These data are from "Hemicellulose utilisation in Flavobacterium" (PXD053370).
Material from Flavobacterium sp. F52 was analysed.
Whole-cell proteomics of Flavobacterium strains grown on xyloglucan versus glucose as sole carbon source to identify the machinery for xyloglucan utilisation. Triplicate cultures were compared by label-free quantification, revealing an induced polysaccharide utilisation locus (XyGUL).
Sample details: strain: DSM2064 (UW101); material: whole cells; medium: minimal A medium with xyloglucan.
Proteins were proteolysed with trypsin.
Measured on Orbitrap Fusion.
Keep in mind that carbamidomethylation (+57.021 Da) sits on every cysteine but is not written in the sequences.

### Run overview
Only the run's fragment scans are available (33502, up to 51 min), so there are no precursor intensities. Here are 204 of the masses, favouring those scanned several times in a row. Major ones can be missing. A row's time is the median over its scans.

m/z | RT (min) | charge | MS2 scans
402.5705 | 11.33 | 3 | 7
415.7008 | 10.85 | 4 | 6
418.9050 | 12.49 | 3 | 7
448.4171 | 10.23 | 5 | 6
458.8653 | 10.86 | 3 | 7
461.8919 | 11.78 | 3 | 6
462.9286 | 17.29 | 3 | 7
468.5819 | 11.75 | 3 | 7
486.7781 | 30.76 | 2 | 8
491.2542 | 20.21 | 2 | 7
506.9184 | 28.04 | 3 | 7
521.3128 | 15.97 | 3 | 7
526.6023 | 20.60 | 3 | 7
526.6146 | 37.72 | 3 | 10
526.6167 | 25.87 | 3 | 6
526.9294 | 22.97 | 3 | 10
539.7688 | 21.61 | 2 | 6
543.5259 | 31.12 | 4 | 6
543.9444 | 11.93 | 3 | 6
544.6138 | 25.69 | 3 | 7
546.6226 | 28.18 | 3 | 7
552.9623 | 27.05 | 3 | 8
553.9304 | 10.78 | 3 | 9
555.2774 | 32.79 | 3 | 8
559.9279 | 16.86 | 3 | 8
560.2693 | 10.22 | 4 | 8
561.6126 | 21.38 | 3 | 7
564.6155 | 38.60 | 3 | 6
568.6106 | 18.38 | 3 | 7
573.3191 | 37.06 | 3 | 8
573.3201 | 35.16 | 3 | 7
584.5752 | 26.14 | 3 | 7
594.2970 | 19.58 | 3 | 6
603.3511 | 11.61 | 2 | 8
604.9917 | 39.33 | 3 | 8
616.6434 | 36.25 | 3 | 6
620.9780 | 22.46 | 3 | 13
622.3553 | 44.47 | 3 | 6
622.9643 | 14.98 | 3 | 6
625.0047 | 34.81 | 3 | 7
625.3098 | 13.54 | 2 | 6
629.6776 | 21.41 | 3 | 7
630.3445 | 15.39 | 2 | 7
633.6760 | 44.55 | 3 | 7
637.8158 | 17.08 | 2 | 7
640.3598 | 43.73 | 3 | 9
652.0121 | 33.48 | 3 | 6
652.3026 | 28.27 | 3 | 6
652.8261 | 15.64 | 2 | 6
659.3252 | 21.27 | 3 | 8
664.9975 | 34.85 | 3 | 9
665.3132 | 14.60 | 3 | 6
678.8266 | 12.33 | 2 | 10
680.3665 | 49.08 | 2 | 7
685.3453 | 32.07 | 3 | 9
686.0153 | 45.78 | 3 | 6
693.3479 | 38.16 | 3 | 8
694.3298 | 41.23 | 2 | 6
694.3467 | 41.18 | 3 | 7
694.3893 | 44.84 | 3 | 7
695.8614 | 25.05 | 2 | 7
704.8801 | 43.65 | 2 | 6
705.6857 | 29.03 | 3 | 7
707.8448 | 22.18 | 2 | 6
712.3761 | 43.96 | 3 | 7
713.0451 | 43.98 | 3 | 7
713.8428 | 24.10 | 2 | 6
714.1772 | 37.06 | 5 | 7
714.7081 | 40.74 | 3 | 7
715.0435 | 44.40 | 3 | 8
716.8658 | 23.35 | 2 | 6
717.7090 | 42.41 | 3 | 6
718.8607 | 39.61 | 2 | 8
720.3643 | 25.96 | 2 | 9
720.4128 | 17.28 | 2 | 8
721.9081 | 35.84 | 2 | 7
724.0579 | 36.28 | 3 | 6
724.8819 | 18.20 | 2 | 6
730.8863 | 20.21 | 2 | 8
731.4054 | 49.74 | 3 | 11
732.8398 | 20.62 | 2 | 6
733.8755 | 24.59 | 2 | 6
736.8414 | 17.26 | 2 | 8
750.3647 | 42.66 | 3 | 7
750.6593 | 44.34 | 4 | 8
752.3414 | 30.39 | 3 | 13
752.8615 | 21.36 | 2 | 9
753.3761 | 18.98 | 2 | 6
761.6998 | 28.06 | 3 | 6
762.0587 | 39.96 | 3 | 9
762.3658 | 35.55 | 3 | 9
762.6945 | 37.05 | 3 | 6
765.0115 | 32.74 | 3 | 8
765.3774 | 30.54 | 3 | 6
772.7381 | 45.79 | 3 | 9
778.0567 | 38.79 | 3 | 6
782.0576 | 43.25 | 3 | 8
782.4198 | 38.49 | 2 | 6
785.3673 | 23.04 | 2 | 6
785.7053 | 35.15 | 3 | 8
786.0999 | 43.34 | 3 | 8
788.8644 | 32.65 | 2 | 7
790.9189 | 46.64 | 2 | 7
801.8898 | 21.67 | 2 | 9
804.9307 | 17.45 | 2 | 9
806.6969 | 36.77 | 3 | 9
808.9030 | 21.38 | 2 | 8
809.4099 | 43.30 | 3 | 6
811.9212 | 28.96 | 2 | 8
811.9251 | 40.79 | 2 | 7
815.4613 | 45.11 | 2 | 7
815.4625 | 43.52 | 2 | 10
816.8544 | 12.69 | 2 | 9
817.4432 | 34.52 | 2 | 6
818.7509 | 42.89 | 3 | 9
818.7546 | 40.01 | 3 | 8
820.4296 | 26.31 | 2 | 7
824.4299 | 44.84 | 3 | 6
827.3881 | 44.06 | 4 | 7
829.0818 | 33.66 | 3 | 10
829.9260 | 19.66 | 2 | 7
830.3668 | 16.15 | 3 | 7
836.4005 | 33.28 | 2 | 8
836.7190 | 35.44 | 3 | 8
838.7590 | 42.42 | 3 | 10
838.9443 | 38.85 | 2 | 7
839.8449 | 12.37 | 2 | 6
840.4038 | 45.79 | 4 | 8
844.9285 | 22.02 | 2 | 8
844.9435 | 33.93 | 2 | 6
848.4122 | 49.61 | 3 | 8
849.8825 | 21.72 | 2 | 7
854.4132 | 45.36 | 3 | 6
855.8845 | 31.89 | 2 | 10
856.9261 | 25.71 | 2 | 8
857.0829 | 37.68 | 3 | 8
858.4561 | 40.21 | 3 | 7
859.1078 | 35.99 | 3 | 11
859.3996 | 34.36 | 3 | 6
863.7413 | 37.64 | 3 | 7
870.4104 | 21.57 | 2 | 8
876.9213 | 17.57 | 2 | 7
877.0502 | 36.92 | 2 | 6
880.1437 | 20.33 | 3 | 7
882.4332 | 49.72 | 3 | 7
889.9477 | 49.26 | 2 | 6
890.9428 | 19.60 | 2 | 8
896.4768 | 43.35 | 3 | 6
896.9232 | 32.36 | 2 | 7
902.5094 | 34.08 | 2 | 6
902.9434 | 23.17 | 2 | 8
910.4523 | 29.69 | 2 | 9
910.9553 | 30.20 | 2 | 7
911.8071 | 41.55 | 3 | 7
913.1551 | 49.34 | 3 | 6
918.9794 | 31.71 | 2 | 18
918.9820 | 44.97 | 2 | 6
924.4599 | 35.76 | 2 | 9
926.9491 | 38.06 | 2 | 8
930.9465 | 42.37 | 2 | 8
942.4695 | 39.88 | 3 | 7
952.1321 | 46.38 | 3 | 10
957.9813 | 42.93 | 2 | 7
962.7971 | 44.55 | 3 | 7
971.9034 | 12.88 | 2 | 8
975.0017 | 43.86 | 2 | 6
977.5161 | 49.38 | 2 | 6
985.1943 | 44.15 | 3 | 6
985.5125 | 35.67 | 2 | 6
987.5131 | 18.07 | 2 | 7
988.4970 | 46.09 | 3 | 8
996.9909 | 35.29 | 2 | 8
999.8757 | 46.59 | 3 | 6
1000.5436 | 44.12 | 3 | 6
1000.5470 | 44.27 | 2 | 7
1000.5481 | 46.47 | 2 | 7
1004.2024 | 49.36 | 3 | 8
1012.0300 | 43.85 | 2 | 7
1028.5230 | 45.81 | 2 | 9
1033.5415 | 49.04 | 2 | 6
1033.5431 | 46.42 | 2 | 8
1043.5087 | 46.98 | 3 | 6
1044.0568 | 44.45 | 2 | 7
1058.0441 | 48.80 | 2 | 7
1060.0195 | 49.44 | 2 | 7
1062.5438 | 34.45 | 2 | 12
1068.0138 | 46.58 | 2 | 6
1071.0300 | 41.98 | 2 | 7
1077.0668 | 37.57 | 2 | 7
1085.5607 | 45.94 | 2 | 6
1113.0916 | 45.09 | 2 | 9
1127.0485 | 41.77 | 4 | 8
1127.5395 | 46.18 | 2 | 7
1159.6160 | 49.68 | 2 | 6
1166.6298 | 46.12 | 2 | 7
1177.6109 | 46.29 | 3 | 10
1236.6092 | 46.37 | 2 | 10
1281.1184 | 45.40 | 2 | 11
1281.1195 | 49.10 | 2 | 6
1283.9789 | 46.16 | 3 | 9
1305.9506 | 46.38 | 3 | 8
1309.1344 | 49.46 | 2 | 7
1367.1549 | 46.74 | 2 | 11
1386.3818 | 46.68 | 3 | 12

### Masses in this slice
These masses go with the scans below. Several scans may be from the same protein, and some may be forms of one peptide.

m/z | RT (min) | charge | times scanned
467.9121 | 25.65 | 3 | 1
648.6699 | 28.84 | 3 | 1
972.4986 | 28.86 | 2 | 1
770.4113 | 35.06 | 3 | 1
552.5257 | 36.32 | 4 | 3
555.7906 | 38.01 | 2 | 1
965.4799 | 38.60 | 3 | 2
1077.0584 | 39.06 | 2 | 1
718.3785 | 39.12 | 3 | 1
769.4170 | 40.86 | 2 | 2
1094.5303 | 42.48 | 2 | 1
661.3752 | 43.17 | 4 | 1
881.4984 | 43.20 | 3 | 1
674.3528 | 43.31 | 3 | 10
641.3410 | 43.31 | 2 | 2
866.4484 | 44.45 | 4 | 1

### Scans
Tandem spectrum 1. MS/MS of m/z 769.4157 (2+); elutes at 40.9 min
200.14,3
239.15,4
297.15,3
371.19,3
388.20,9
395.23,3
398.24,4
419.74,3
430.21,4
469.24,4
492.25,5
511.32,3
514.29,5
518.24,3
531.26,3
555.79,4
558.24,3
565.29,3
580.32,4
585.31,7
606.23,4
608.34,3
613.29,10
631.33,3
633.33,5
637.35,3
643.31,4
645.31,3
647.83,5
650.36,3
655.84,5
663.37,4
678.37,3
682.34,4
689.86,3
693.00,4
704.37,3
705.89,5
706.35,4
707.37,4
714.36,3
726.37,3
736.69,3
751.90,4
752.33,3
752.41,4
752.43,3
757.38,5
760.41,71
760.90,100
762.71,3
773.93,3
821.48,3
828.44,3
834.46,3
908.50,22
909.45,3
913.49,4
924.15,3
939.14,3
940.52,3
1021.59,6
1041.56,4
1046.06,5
Peak assignments:
* 239.15 = b2-H2O
* 388.20 = b3
* 395.23 = y3
* 613.29 = b5-NH3
* 637.35 = y5
* 760.41 = parent-H2O²⁺
* 760.90 = parent-NH3²⁺
* 821.48 = y7
* 908.50 = y8
* 1021.59 = y9
Peptide candidates:
- QKMEISALLETFK - 0.99
From: Acetolactate synthase small subunit (NU08_2232, A0A444VYS1, Flavobacterium anhuiense)

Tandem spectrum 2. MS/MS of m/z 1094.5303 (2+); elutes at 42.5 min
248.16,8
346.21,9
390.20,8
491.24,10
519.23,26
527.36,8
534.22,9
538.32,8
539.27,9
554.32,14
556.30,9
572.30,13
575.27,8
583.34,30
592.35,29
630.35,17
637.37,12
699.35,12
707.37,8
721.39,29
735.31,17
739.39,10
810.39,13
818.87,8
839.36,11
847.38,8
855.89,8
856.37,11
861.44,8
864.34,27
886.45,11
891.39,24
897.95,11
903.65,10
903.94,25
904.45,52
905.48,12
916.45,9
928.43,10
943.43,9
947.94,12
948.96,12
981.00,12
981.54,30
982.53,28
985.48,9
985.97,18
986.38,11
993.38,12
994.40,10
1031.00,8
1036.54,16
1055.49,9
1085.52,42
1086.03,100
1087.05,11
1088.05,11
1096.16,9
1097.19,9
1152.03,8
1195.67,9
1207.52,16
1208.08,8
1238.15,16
Peak assignments:
* 390.20 = FLE internal
* 519.23 = b4
* 592.35 = y5
* 721.39 = y6
* 735.31 = b6
* 847.38 = b14-NH3²⁺
* 855.89 = b14²⁺
* 864.34 = b7
* 891.39 = b15²⁺
* 903.94 = y15²⁺
* 904.45 = y15²⁺+i
* 947.94 = b16²⁺
* 981.54 = y8
* 985.48 = y16²⁺
* 985.97 = y16²⁺+i
* 993.38 = b8
* 1085.52 = parent-H2O²⁺
* 1086.03 = parent-NH3²⁺
* 1195.67 = y10
* 1207.52 = b10
Peptide candidates:
- AFYHTDEETIFLENALFK - 0.99
From: Acetolactate synthase small subunit (NU08_2232, A0A444VYS1, Flavobacterium anhuiense)

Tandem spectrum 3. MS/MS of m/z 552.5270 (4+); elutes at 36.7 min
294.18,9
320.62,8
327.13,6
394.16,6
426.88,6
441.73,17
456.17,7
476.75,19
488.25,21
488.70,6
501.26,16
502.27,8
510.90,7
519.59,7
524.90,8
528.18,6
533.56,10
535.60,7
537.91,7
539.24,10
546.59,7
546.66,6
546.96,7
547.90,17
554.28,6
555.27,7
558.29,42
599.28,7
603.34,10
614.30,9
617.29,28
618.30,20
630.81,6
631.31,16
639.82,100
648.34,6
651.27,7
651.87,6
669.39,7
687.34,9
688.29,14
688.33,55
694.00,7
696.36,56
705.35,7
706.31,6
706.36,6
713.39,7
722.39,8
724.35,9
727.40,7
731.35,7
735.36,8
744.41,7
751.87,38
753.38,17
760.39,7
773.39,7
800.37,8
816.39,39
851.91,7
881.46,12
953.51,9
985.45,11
Peak assignments:
* 294.18 = y2
* 327.13 = YY internal
* 426.88 = y10³⁺
* 476.75 = y8²⁺
* 488.25 = b4
* 502.27 = y4
* 558.29 = y9²⁺
* 599.28 = b5-H2O
* 614.30 = y5-NH3
* 617.29 = b5
* 630.81 = y10-H2O²⁺
* 631.31 = y5
* 639.82 = y10²⁺
* 687.34 = y11-H2O²⁺
* 688.29 = PFDEAQ internal
* 688.33 = b6
* 696.36 = y11²⁺
* 744.41 = y6
* 751.87 = y12-NH3²⁺
* 760.39 = y12²⁺
* 816.39 = b7
* 851.91 = y14-NH3²⁺
* 881.46 = y7
Peptide candidates:
- KPFDEAQLYYAHIEHAFK - 0.99

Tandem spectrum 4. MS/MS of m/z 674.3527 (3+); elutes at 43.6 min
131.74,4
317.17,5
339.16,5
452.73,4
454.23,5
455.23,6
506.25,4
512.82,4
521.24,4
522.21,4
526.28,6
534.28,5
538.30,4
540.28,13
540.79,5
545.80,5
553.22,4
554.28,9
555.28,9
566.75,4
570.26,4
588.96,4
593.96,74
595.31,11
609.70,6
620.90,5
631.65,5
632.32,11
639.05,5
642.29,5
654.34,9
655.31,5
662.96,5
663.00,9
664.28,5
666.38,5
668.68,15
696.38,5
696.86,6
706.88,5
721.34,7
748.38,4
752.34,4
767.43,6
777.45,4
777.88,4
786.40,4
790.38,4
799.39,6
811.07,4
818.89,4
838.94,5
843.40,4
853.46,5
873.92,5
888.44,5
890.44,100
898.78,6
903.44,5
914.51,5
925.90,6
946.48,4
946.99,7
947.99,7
Peak assignments:
* 454.23 = PQID internal
* 526.28 = y9²⁺
* 554.28 = b10²⁺
* 593.96 = y16³⁺
* 631.65 = y17³⁺
* 655.31 = y12-NH3²⁺
* 666.38 = y6
* 668.68 = parent-NH3³⁺
* 721.34 = y13²⁺
* 748.38 = b14-H2O²⁺
* 767.43 = y7
* 777.88 = y14²⁺
* 799.39 = b15-NH3²⁺
* 890.44 = y16²⁺
* 914.51 = y8
* 946.99 = y17²⁺
Peptide candidates:
- KLPQIDGSMHFTASTFLK - 0.90

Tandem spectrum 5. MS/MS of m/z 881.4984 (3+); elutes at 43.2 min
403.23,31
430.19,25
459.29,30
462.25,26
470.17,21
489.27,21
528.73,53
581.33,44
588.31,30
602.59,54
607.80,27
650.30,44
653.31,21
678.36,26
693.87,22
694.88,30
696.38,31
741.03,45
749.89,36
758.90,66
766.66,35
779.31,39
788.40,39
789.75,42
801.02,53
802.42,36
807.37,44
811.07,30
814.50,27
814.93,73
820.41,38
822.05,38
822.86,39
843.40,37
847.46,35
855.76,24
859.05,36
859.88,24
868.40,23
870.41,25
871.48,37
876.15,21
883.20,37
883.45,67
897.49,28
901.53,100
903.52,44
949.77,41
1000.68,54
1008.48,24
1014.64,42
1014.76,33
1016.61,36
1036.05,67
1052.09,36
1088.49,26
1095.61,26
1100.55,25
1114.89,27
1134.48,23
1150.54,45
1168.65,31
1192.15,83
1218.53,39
Peak assignments:
* 459.29 = y4
* 678.36 = b6
* 693.87 = b13²⁺
* 749.89 = b14-NH3²⁺
* 814.50 = y7
* 814.93 = b15²⁺
* 871.48 = b16²⁺
* 901.53 = y8
* 903.52 = b8
* 1036.05 = b19²⁺
* 1192.15 = b22²⁺
Peptide candidates:
- KNQGLHPKPIDSAELLSEIIAQIK - 0.90

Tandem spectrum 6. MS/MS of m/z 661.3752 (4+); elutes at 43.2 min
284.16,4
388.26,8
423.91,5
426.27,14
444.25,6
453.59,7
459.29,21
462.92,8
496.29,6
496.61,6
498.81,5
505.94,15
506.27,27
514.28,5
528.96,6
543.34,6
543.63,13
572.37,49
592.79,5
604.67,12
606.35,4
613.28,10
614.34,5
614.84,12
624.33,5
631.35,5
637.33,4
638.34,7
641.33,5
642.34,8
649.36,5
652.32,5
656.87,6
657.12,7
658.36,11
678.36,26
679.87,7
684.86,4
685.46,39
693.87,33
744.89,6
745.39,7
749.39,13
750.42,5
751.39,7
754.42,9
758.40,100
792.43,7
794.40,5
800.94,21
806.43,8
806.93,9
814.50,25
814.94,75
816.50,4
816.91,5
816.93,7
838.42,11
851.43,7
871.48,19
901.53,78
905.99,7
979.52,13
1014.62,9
The same neutral mass as scan 5, at another charge and at about the same time. Shared peaks include that scan's b6, b13²⁺, b15²⁺, b16²⁺, y4, y7 and y8.
Peak assignments:
* 388.26 = y3
* 426.27 = IIAQ internal
* 459.29 = y4
* 462.92 = b13³⁺
* 498.81 = y9-H2O²⁺
* 505.94 = b14³⁺
* 506.27 = b14³⁺+i
* 543.63 = b15³⁺
* 572.37 = y5
* 614.84 = b11²⁺
* 649.36 = b12-H2O²⁺
* 656.87 = parent-H2O⁴⁺
* 657.12 = parent-NH3⁴⁺
* 658.36 = b12²⁺
* 678.36 = b6
* 684.86 = b13-H2O²⁺
* 685.46 = y6
* 693.87 = b13²⁺
* 749.39 = b14-H2O²⁺
* 758.40 = b14²⁺
* 806.43 = b15-NH3²⁺
* 806.93 = b15-NH3²⁺+i
* 814.50 = y7
* 814.94 = b15²⁺
* 871.48 = b16²⁺
* 901.53 = y8
* 905.99 = b17-H2O²⁺
* 979.52 = b18²⁺
* 1014.62 = y9
Peptide candidates:
- KNQGLHPKPIDSAELLSEIIAQIK - 0.99

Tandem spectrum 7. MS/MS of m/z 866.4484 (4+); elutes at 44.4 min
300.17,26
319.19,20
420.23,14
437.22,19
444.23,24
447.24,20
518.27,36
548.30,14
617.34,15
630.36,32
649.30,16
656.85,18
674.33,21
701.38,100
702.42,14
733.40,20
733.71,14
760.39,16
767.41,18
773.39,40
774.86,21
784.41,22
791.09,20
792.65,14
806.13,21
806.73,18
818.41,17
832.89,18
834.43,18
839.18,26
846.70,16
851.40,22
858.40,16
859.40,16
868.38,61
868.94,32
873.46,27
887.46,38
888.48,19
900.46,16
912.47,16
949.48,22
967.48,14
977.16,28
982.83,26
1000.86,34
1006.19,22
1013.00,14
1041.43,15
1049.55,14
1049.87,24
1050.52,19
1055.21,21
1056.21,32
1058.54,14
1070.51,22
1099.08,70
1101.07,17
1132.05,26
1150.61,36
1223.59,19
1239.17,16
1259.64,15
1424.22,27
Peak assignments:
* 300.17 = b2
* 447.24 = b3
* 518.27 = b4
* 617.34 = b5
* 630.36 = PYLQK internal
* 674.33 = y6
* 773.39 = y7
* 784.41 = y15²⁺
* 912.47 = y17²⁺
* 949.48 = y26³⁺
* 1006.19 = y28³⁺
* 1055.21 = y29³⁺
* 1099.08 = y20²⁺
Peptide candidates:
- IWFAVDNTFATPYLQKPLDLGADIVMHSATK - 0.90

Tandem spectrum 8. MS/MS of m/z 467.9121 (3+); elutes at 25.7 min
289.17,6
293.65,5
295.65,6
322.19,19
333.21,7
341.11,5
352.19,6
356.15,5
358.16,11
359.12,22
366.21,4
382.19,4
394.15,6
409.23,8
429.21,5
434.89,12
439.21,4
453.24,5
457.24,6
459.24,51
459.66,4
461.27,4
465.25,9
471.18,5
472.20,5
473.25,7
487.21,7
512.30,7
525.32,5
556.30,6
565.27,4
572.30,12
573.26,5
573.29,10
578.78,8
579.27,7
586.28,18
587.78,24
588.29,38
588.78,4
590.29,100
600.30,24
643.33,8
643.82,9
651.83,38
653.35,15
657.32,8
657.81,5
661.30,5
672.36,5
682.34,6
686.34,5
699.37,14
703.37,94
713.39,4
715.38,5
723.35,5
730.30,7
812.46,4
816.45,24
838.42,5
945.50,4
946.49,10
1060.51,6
Peak assignments:
* 293.65 = b5²⁺
* 295.65 = y4²⁺
* 322.19 = y2
* 341.11 = NDE-H2O internal
* 352.19 = y5²⁺
* 359.12 = NDE internal
* 434.89 = y10³⁺
* 457.24 = b4
* 459.24 = y3
* 472.20 = NDEI internal
* 473.25 = y7²⁺
* 573.26 = y4-NH3
* 578.78 = y9-H2O²⁺
* 579.27 = y9-NH3²⁺
* 586.28 = b5
* 587.78 = y9²⁺
* 590.29 = y4
* 643.33 = y10-NH3²⁺
* 651.83 = y10²⁺
* 682.34 = b6-NH3
* 686.34 = y5-NH3
* 699.37 = b6
* 703.37 = y5
* 812.46 = b7
* 816.45 = y6
* 945.50 = y7
* 1060.51 = y8
Peptide candidates:
- VKNDEILMHFR - 0.99

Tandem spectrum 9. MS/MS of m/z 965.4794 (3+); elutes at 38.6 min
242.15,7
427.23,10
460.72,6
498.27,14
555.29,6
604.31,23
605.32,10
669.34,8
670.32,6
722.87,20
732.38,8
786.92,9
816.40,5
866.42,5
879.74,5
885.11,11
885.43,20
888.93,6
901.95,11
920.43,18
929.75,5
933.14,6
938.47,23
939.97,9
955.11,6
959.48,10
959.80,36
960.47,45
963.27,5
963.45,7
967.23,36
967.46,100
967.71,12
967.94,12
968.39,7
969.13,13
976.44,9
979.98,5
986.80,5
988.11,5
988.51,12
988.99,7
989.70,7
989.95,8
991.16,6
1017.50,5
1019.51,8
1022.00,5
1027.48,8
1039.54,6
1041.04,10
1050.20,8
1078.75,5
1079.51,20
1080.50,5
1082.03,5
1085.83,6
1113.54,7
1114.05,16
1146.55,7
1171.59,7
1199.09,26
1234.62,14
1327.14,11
Peak assignments: -
Peptide candidates: no peptide assigned

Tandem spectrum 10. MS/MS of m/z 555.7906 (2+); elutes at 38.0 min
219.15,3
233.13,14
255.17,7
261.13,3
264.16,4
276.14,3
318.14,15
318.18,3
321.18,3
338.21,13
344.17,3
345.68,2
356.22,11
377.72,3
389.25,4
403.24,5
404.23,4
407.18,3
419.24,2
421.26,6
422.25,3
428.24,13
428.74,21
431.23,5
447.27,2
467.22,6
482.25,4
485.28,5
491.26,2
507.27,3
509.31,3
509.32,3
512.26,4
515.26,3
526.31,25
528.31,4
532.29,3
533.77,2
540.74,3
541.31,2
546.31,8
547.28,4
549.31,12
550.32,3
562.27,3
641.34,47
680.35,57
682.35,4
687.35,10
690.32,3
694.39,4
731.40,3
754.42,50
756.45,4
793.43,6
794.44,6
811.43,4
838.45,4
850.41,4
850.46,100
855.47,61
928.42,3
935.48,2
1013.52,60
Peak assignments:
* 233.13 = a2
* 261.13 = b2
* 318.14 = b3
* 403.24 = a4
* 404.23 = y3-NH3
* 407.18 = MQF internal
* 421.26 = y3
* 431.23 = b4
* 507.27 = y8²⁺
* 532.29 = y4-NH3
* 547.28 = parent-NH3²⁺
* 549.31 = y4
* 562.27 = b5
* 680.35 = y5
* 690.32 = b6
* 793.43 = y6
* 850.46 = y7
* 1013.52 = y8
Peptide candidates:
- PYGIMQFVR - 0.99
From: Acetolactate synthase small subunit (NU08_2232, A0A444VYS1, Flavobacterium anhuiense)

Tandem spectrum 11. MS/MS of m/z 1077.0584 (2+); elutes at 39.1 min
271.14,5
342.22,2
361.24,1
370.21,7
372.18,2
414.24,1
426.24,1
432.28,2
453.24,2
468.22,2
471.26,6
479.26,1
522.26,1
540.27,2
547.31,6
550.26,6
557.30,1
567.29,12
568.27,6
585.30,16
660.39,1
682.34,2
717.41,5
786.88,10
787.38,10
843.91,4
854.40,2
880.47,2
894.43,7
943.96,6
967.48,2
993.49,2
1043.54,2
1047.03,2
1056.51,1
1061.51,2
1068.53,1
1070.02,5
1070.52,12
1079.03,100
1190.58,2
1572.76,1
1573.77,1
Peak assignments:
* 660.39 = b6-H2O
* 1068.53 = parent-NH3²⁺
Peptide candidates:
- HINILSLNVSESEIENVSR - 0.60
- NGSLVAGNTNVLSNLGFGKYK - 0.05
More than one sequence is compatible with the scan.
From: Acetolactate synthase small subunit (NU08_2232, A0A444VYS1, Flavobacterium anhuiense), if the peptide is right

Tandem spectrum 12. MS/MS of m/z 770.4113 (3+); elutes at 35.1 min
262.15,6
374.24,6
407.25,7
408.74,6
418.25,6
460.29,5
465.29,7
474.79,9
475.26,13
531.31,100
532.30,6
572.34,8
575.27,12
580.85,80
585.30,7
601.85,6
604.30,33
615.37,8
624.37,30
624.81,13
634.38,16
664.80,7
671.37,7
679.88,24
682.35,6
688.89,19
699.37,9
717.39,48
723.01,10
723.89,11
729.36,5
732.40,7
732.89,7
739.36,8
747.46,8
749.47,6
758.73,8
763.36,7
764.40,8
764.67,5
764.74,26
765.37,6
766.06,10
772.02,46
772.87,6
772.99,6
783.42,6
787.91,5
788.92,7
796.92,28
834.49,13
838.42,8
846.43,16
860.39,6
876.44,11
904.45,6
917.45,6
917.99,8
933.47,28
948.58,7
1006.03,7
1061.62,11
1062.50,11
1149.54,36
Peak assignments:
* 262.15 = y2
* 374.24 = b6²⁺
* 407.25 = b3
* 408.74 = b7-H2O²⁺
* 465.29 = b8-H2O²⁺
* 475.26 = y4
* 531.31 = b9²⁺
* 572.34 = b10-NH3²⁺
* 575.27 = y10²⁺
* 580.85 = b10²⁺
* 604.30 = y5
* 624.37 = b11²⁺
* 624.81 = y11²⁺
* 634.38 = b5
* 679.88 = b12-H2O²⁺
* 688.89 = b12²⁺
* 699.37 = y6-H2O
* 717.39 = y6
* 723.89 = b13-NH3²⁺
* 729.36 = y13-H2O²⁺
* 732.40 = b13²⁺
* 747.46 = b6
* 764.40 = parent-H2O³⁺
* 764.74 = parent-NH3³⁺
* 772.87 = y14-H2O²⁺
* 787.91 = b14-H2O²⁺
* 796.92 = b14²⁺
* 834.49 = b7
* 838.42 = y15²⁺
* 846.43 = y7
* 917.99 = b16²⁺
* 933.47 = y8
* 1061.62 = b9
* 1062.50 = y9
* 1149.54 = y10
Peptide candidates:
- RHINILSLNVSESEIENVSR - 0.99
From: Acetolactate synthase small subunit (NU08_2232, A0A444VYS1, Flavobacterium anhuiense)

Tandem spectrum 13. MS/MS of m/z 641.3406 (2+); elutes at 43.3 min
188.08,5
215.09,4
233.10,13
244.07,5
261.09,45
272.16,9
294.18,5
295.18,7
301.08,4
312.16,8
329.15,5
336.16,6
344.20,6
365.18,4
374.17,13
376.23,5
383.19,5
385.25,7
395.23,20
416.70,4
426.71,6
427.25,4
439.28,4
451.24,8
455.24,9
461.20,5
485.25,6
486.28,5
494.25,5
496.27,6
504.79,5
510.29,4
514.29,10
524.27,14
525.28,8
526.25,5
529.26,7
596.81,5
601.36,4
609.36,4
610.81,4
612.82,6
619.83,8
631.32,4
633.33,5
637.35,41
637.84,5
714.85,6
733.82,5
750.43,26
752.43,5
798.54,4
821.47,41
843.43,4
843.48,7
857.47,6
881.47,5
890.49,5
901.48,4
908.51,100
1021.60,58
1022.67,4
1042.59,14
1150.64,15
Compared with scan 1, the neutral mass is about 256.15 Da lighter. The peaks in common include that scan's y3, y5, y7, y8 and y9.
Peak assignments:
* 233.10 = a2
* 261.09 = b2
* 272.16 = ISA internal
* 294.18 = y2
* 374.17 = b3
* 395.23 = y3
* 427.25 = ALLE internal
* 461.20 = b4
* 524.27 = y4
* 637.35 = y5
* 750.43 = y6
* 821.47 = y7
* 890.49 = y8-H2O
* 908.51 = y8
* 1021.60 = y9
* 1150.64 = y10
Peptide candidates:
- MEISALLETFK - 0.99
From: Acetolactate synthase small subunit (NU08_2232, A0A444VYS1, Flavobacterium anhuiense)

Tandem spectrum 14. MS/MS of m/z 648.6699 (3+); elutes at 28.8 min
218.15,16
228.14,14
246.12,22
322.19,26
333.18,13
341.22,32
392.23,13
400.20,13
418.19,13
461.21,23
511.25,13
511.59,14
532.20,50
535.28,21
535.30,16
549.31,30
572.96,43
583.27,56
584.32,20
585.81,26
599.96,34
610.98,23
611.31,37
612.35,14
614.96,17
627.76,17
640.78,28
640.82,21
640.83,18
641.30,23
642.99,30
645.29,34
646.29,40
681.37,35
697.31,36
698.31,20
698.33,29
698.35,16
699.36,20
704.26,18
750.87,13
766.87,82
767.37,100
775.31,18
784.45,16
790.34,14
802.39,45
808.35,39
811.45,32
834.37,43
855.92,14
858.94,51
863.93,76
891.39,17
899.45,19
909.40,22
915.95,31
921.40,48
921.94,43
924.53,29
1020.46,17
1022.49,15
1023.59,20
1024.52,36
Peak assignments:
* 218.15 = y2
* 228.14 = b2
* 333.18 = y3
* 341.22 = b3
* 461.21 = y8²⁺
* 549.31 = b5
* 572.96 = y15³⁺
* 583.27 = y5
* 610.98 = y16³⁺
* 611.31 = y16³⁺+i
* 642.99 = parent-NH3³⁺
* 681.37 = b12²⁺
* 697.31 = y6
* 698.35 = y12²⁺
* 766.87 = y13²⁺
* 767.37 = y13²⁺+i
* 802.39 = y14²⁺
* 811.45 = b7
* 834.37 = y7
* 858.94 = y15²⁺
* 863.93 = b15²⁺
* 899.45 = b16²⁺
* 915.95 = y16²⁺
* 921.40 = y8
* 924.53 = b8
* 1020.46 = y9
* 1023.59 = b9
Peptide candidates:
- LNLAHVYLVSHNYSDAK - 0.99

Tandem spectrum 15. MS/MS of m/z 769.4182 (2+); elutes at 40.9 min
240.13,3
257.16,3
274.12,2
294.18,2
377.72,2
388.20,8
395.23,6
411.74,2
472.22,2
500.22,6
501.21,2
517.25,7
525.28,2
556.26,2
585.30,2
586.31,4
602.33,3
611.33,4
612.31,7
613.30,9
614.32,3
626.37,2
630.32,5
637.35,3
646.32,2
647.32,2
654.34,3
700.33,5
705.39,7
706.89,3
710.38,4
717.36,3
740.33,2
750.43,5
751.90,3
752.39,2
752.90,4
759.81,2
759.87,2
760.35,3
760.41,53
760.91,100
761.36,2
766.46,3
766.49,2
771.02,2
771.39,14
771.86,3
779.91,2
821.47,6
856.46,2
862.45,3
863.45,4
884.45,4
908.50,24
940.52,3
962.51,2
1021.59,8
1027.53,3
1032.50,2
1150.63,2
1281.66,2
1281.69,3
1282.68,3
The same precursor as scan 1 and at about the same time. Recurring here: that scan's b3, y3, y5, y7, y8 and y9.
Peak assignments:
* 240.13 = b2-NH3
* 257.16 = b2
* 294.18 = y2
* 388.20 = b3
* 395.23 = y3
* 500.22 = b4-NH3
* 517.25 = b4
* 602.33 = a5
* 612.31 = b5-H2O
* 613.30 = b5-NH3
* 614.32 = b11-NH3²⁺
* 630.32 = b5
* 637.35 = y5
* 700.33 = b6-NH3
* 705.39 = y12²⁺
* 717.36 = b6
* 750.43 = y6
* 760.41 = parent-H2O²⁺
* 760.91 = parent-NH3²⁺
* 821.47 = y7
* 884.45 = b8-NH3
* 908.50 = y8
* 1021.59 = y9
* 1150.63 = y10
* 1281.69 = y11
* 1282.68 = y11+i
Peptide candidates:
- QKMEISALLETFK - 0.99
From: Acetolactate synthase small subunit (NU08_2232, A0A444VYS1, Flavobacterium anhuiense)

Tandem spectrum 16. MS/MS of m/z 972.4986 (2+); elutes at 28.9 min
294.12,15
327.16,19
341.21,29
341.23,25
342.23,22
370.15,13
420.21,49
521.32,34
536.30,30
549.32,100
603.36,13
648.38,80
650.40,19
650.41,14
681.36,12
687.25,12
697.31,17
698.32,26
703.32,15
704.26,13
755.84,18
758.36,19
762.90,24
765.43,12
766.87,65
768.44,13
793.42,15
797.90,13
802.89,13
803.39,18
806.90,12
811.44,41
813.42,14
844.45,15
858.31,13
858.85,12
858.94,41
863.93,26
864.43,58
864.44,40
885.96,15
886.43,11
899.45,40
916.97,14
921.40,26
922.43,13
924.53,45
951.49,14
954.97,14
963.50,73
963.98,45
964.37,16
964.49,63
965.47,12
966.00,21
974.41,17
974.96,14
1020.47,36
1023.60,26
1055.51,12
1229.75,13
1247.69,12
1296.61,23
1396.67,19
The same neutral mass as scan 14, in a different charge state and at about the same time. Shared peaks include that scan's b12²⁺, b15²⁺, b16²⁺, y6, y8, y9, y13²⁺ and y15²⁺.
Peak assignments:
* 341.21 = b3
* 420.21 = y4
* 549.32 = b5
* 648.38 = b6
* 681.36 = b12²⁺
* 697.31 = y6
* 758.36 = y13-NH3²⁺
* 762.90 = b13²⁺
* 766.87 = y13²⁺
* 793.42 = b7-H2O
* 797.90 = b14-NH3²⁺
* 811.44 = b7
* 858.94 = y15²⁺
* 863.93 = b15²⁺
* 864.44 = b15²⁺+i
* 899.45 = b16²⁺
* 921.40 = y8
* 924.53 = b8
* 963.50 = parent-H2O²⁺
* 963.98 = parent-NH3²⁺
* 964.49 = parent-NH3²⁺+i
* 1020.47 = y9
* 1023.60 = b9
* 1247.69 = b11
* 1296.61 = y11
Peptide candidates:
- LNLAHVYLVSHNYSDAK - 0.99

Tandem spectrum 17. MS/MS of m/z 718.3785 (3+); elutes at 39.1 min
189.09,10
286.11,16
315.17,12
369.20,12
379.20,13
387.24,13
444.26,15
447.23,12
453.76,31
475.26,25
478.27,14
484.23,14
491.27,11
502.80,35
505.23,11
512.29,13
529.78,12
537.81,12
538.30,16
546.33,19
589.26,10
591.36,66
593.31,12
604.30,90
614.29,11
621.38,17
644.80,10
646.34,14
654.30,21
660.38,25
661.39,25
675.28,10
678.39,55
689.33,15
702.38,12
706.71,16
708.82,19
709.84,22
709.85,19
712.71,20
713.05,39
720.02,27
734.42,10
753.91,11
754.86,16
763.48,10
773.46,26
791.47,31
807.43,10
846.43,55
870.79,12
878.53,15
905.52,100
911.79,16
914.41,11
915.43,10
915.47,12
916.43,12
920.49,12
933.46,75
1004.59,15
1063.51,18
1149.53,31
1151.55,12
Relative to scan 12, the neutral mass is about 156.10 Da lighter. Recurring here: that scan's y4, y5, y7, y8 and y10. Shifted by that mass, divided by the ion's charge: that scan's b5 to 478.27 (b4 here), b6 to 591.36 (b5 here), b7 to 678.39 (b6 here), b9 to 905.52 (b8 here), b10²⁺ to 502.80 (b9²⁺ here).
Peak assignments:
* 387.24 = b7-H2O²⁺
* 444.26 = b8-H2O²⁺
* 475.26 = y4
* 478.27 = b4
* 502.80 = b9²⁺
* 591.36 = b5
* 604.30 = y5
* 660.38 = b6-H2O
* 678.39 = b6
* 712.71 = parent-NH3³⁺
* 713.05 = parent-NH3³⁺+i
* 763.48 = a7
* 773.46 = b7-H2O
* 791.47 = b7
* 846.43 = y7
* 905.52 = b8
* 916.43 = y8-NH3
* 933.46 = y8
* 1004.59 = b9
* 1149.53 = y10
Peptide candidates:
- HINILSLNVSESEIENVSR - 0.99
From: Acetolactate synthase small subunit (NU08_2232, A0A444VYS1, Flavobacterium anhuiense)

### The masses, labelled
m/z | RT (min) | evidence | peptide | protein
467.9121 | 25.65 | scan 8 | VKNDEILMHFR | -
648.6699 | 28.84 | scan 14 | LNLAHVYLVSHNYSDAK | -
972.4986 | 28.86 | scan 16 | LNLAHVYLVSHNYSDAK | -
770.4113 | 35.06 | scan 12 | RHINILSLNVSESEIENVSR | Acetolactate synthase small subunit (A0A444VYS1)
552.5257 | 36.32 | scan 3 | KPFDEAQLYYAHIEHAFK | -
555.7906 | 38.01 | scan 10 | PYGIMQFVR | Acetolactate synthase small subunit (A0A444VYS1)
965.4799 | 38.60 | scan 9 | unlabelled | -
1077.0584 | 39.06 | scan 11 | HINILSLNVSESEIENVSR (uncertain) | Acetolactate synthase small subunit (A0A444VYS1), if the peptide is right
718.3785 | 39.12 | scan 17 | HINILSLNVSESEIENVSR | Acetolactate synthase small subunit (A0A444VYS1)
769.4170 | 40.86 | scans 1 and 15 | QKMEISALLETFK | Acetolactate synthase small subunit (A0A444VYS1)
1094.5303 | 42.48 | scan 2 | AFYHTDEETIFLENALFK | Acetolactate synthase small subunit (A0A444VYS1)
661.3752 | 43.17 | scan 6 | KNQGLHPKPIDSAELLSEIIAQIK | -
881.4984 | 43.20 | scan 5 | KNQGLHPKPIDSAELLSEIIAQIK | -
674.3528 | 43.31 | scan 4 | KLPQIDGSMHFTASTFLK | -
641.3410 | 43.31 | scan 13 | MEISALLETFK | Acetolactate synthase small subunit (A0A444VYS1)
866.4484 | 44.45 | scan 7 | IWFAVDNTFATPYLQKPLDLGADIVMHSATK | -

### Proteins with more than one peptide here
- Scans 1, 2, 10, 12, 13, 15 and 17: 6 peptides of Acetolactate synthase small subunit (NU08_2232, A0A444VYS1, Flavobacterium anhuiense). These scans cover residues 29-48, 76-93, 144-152 and 161-173 of its 173 residues. Scan 11 may belong here too.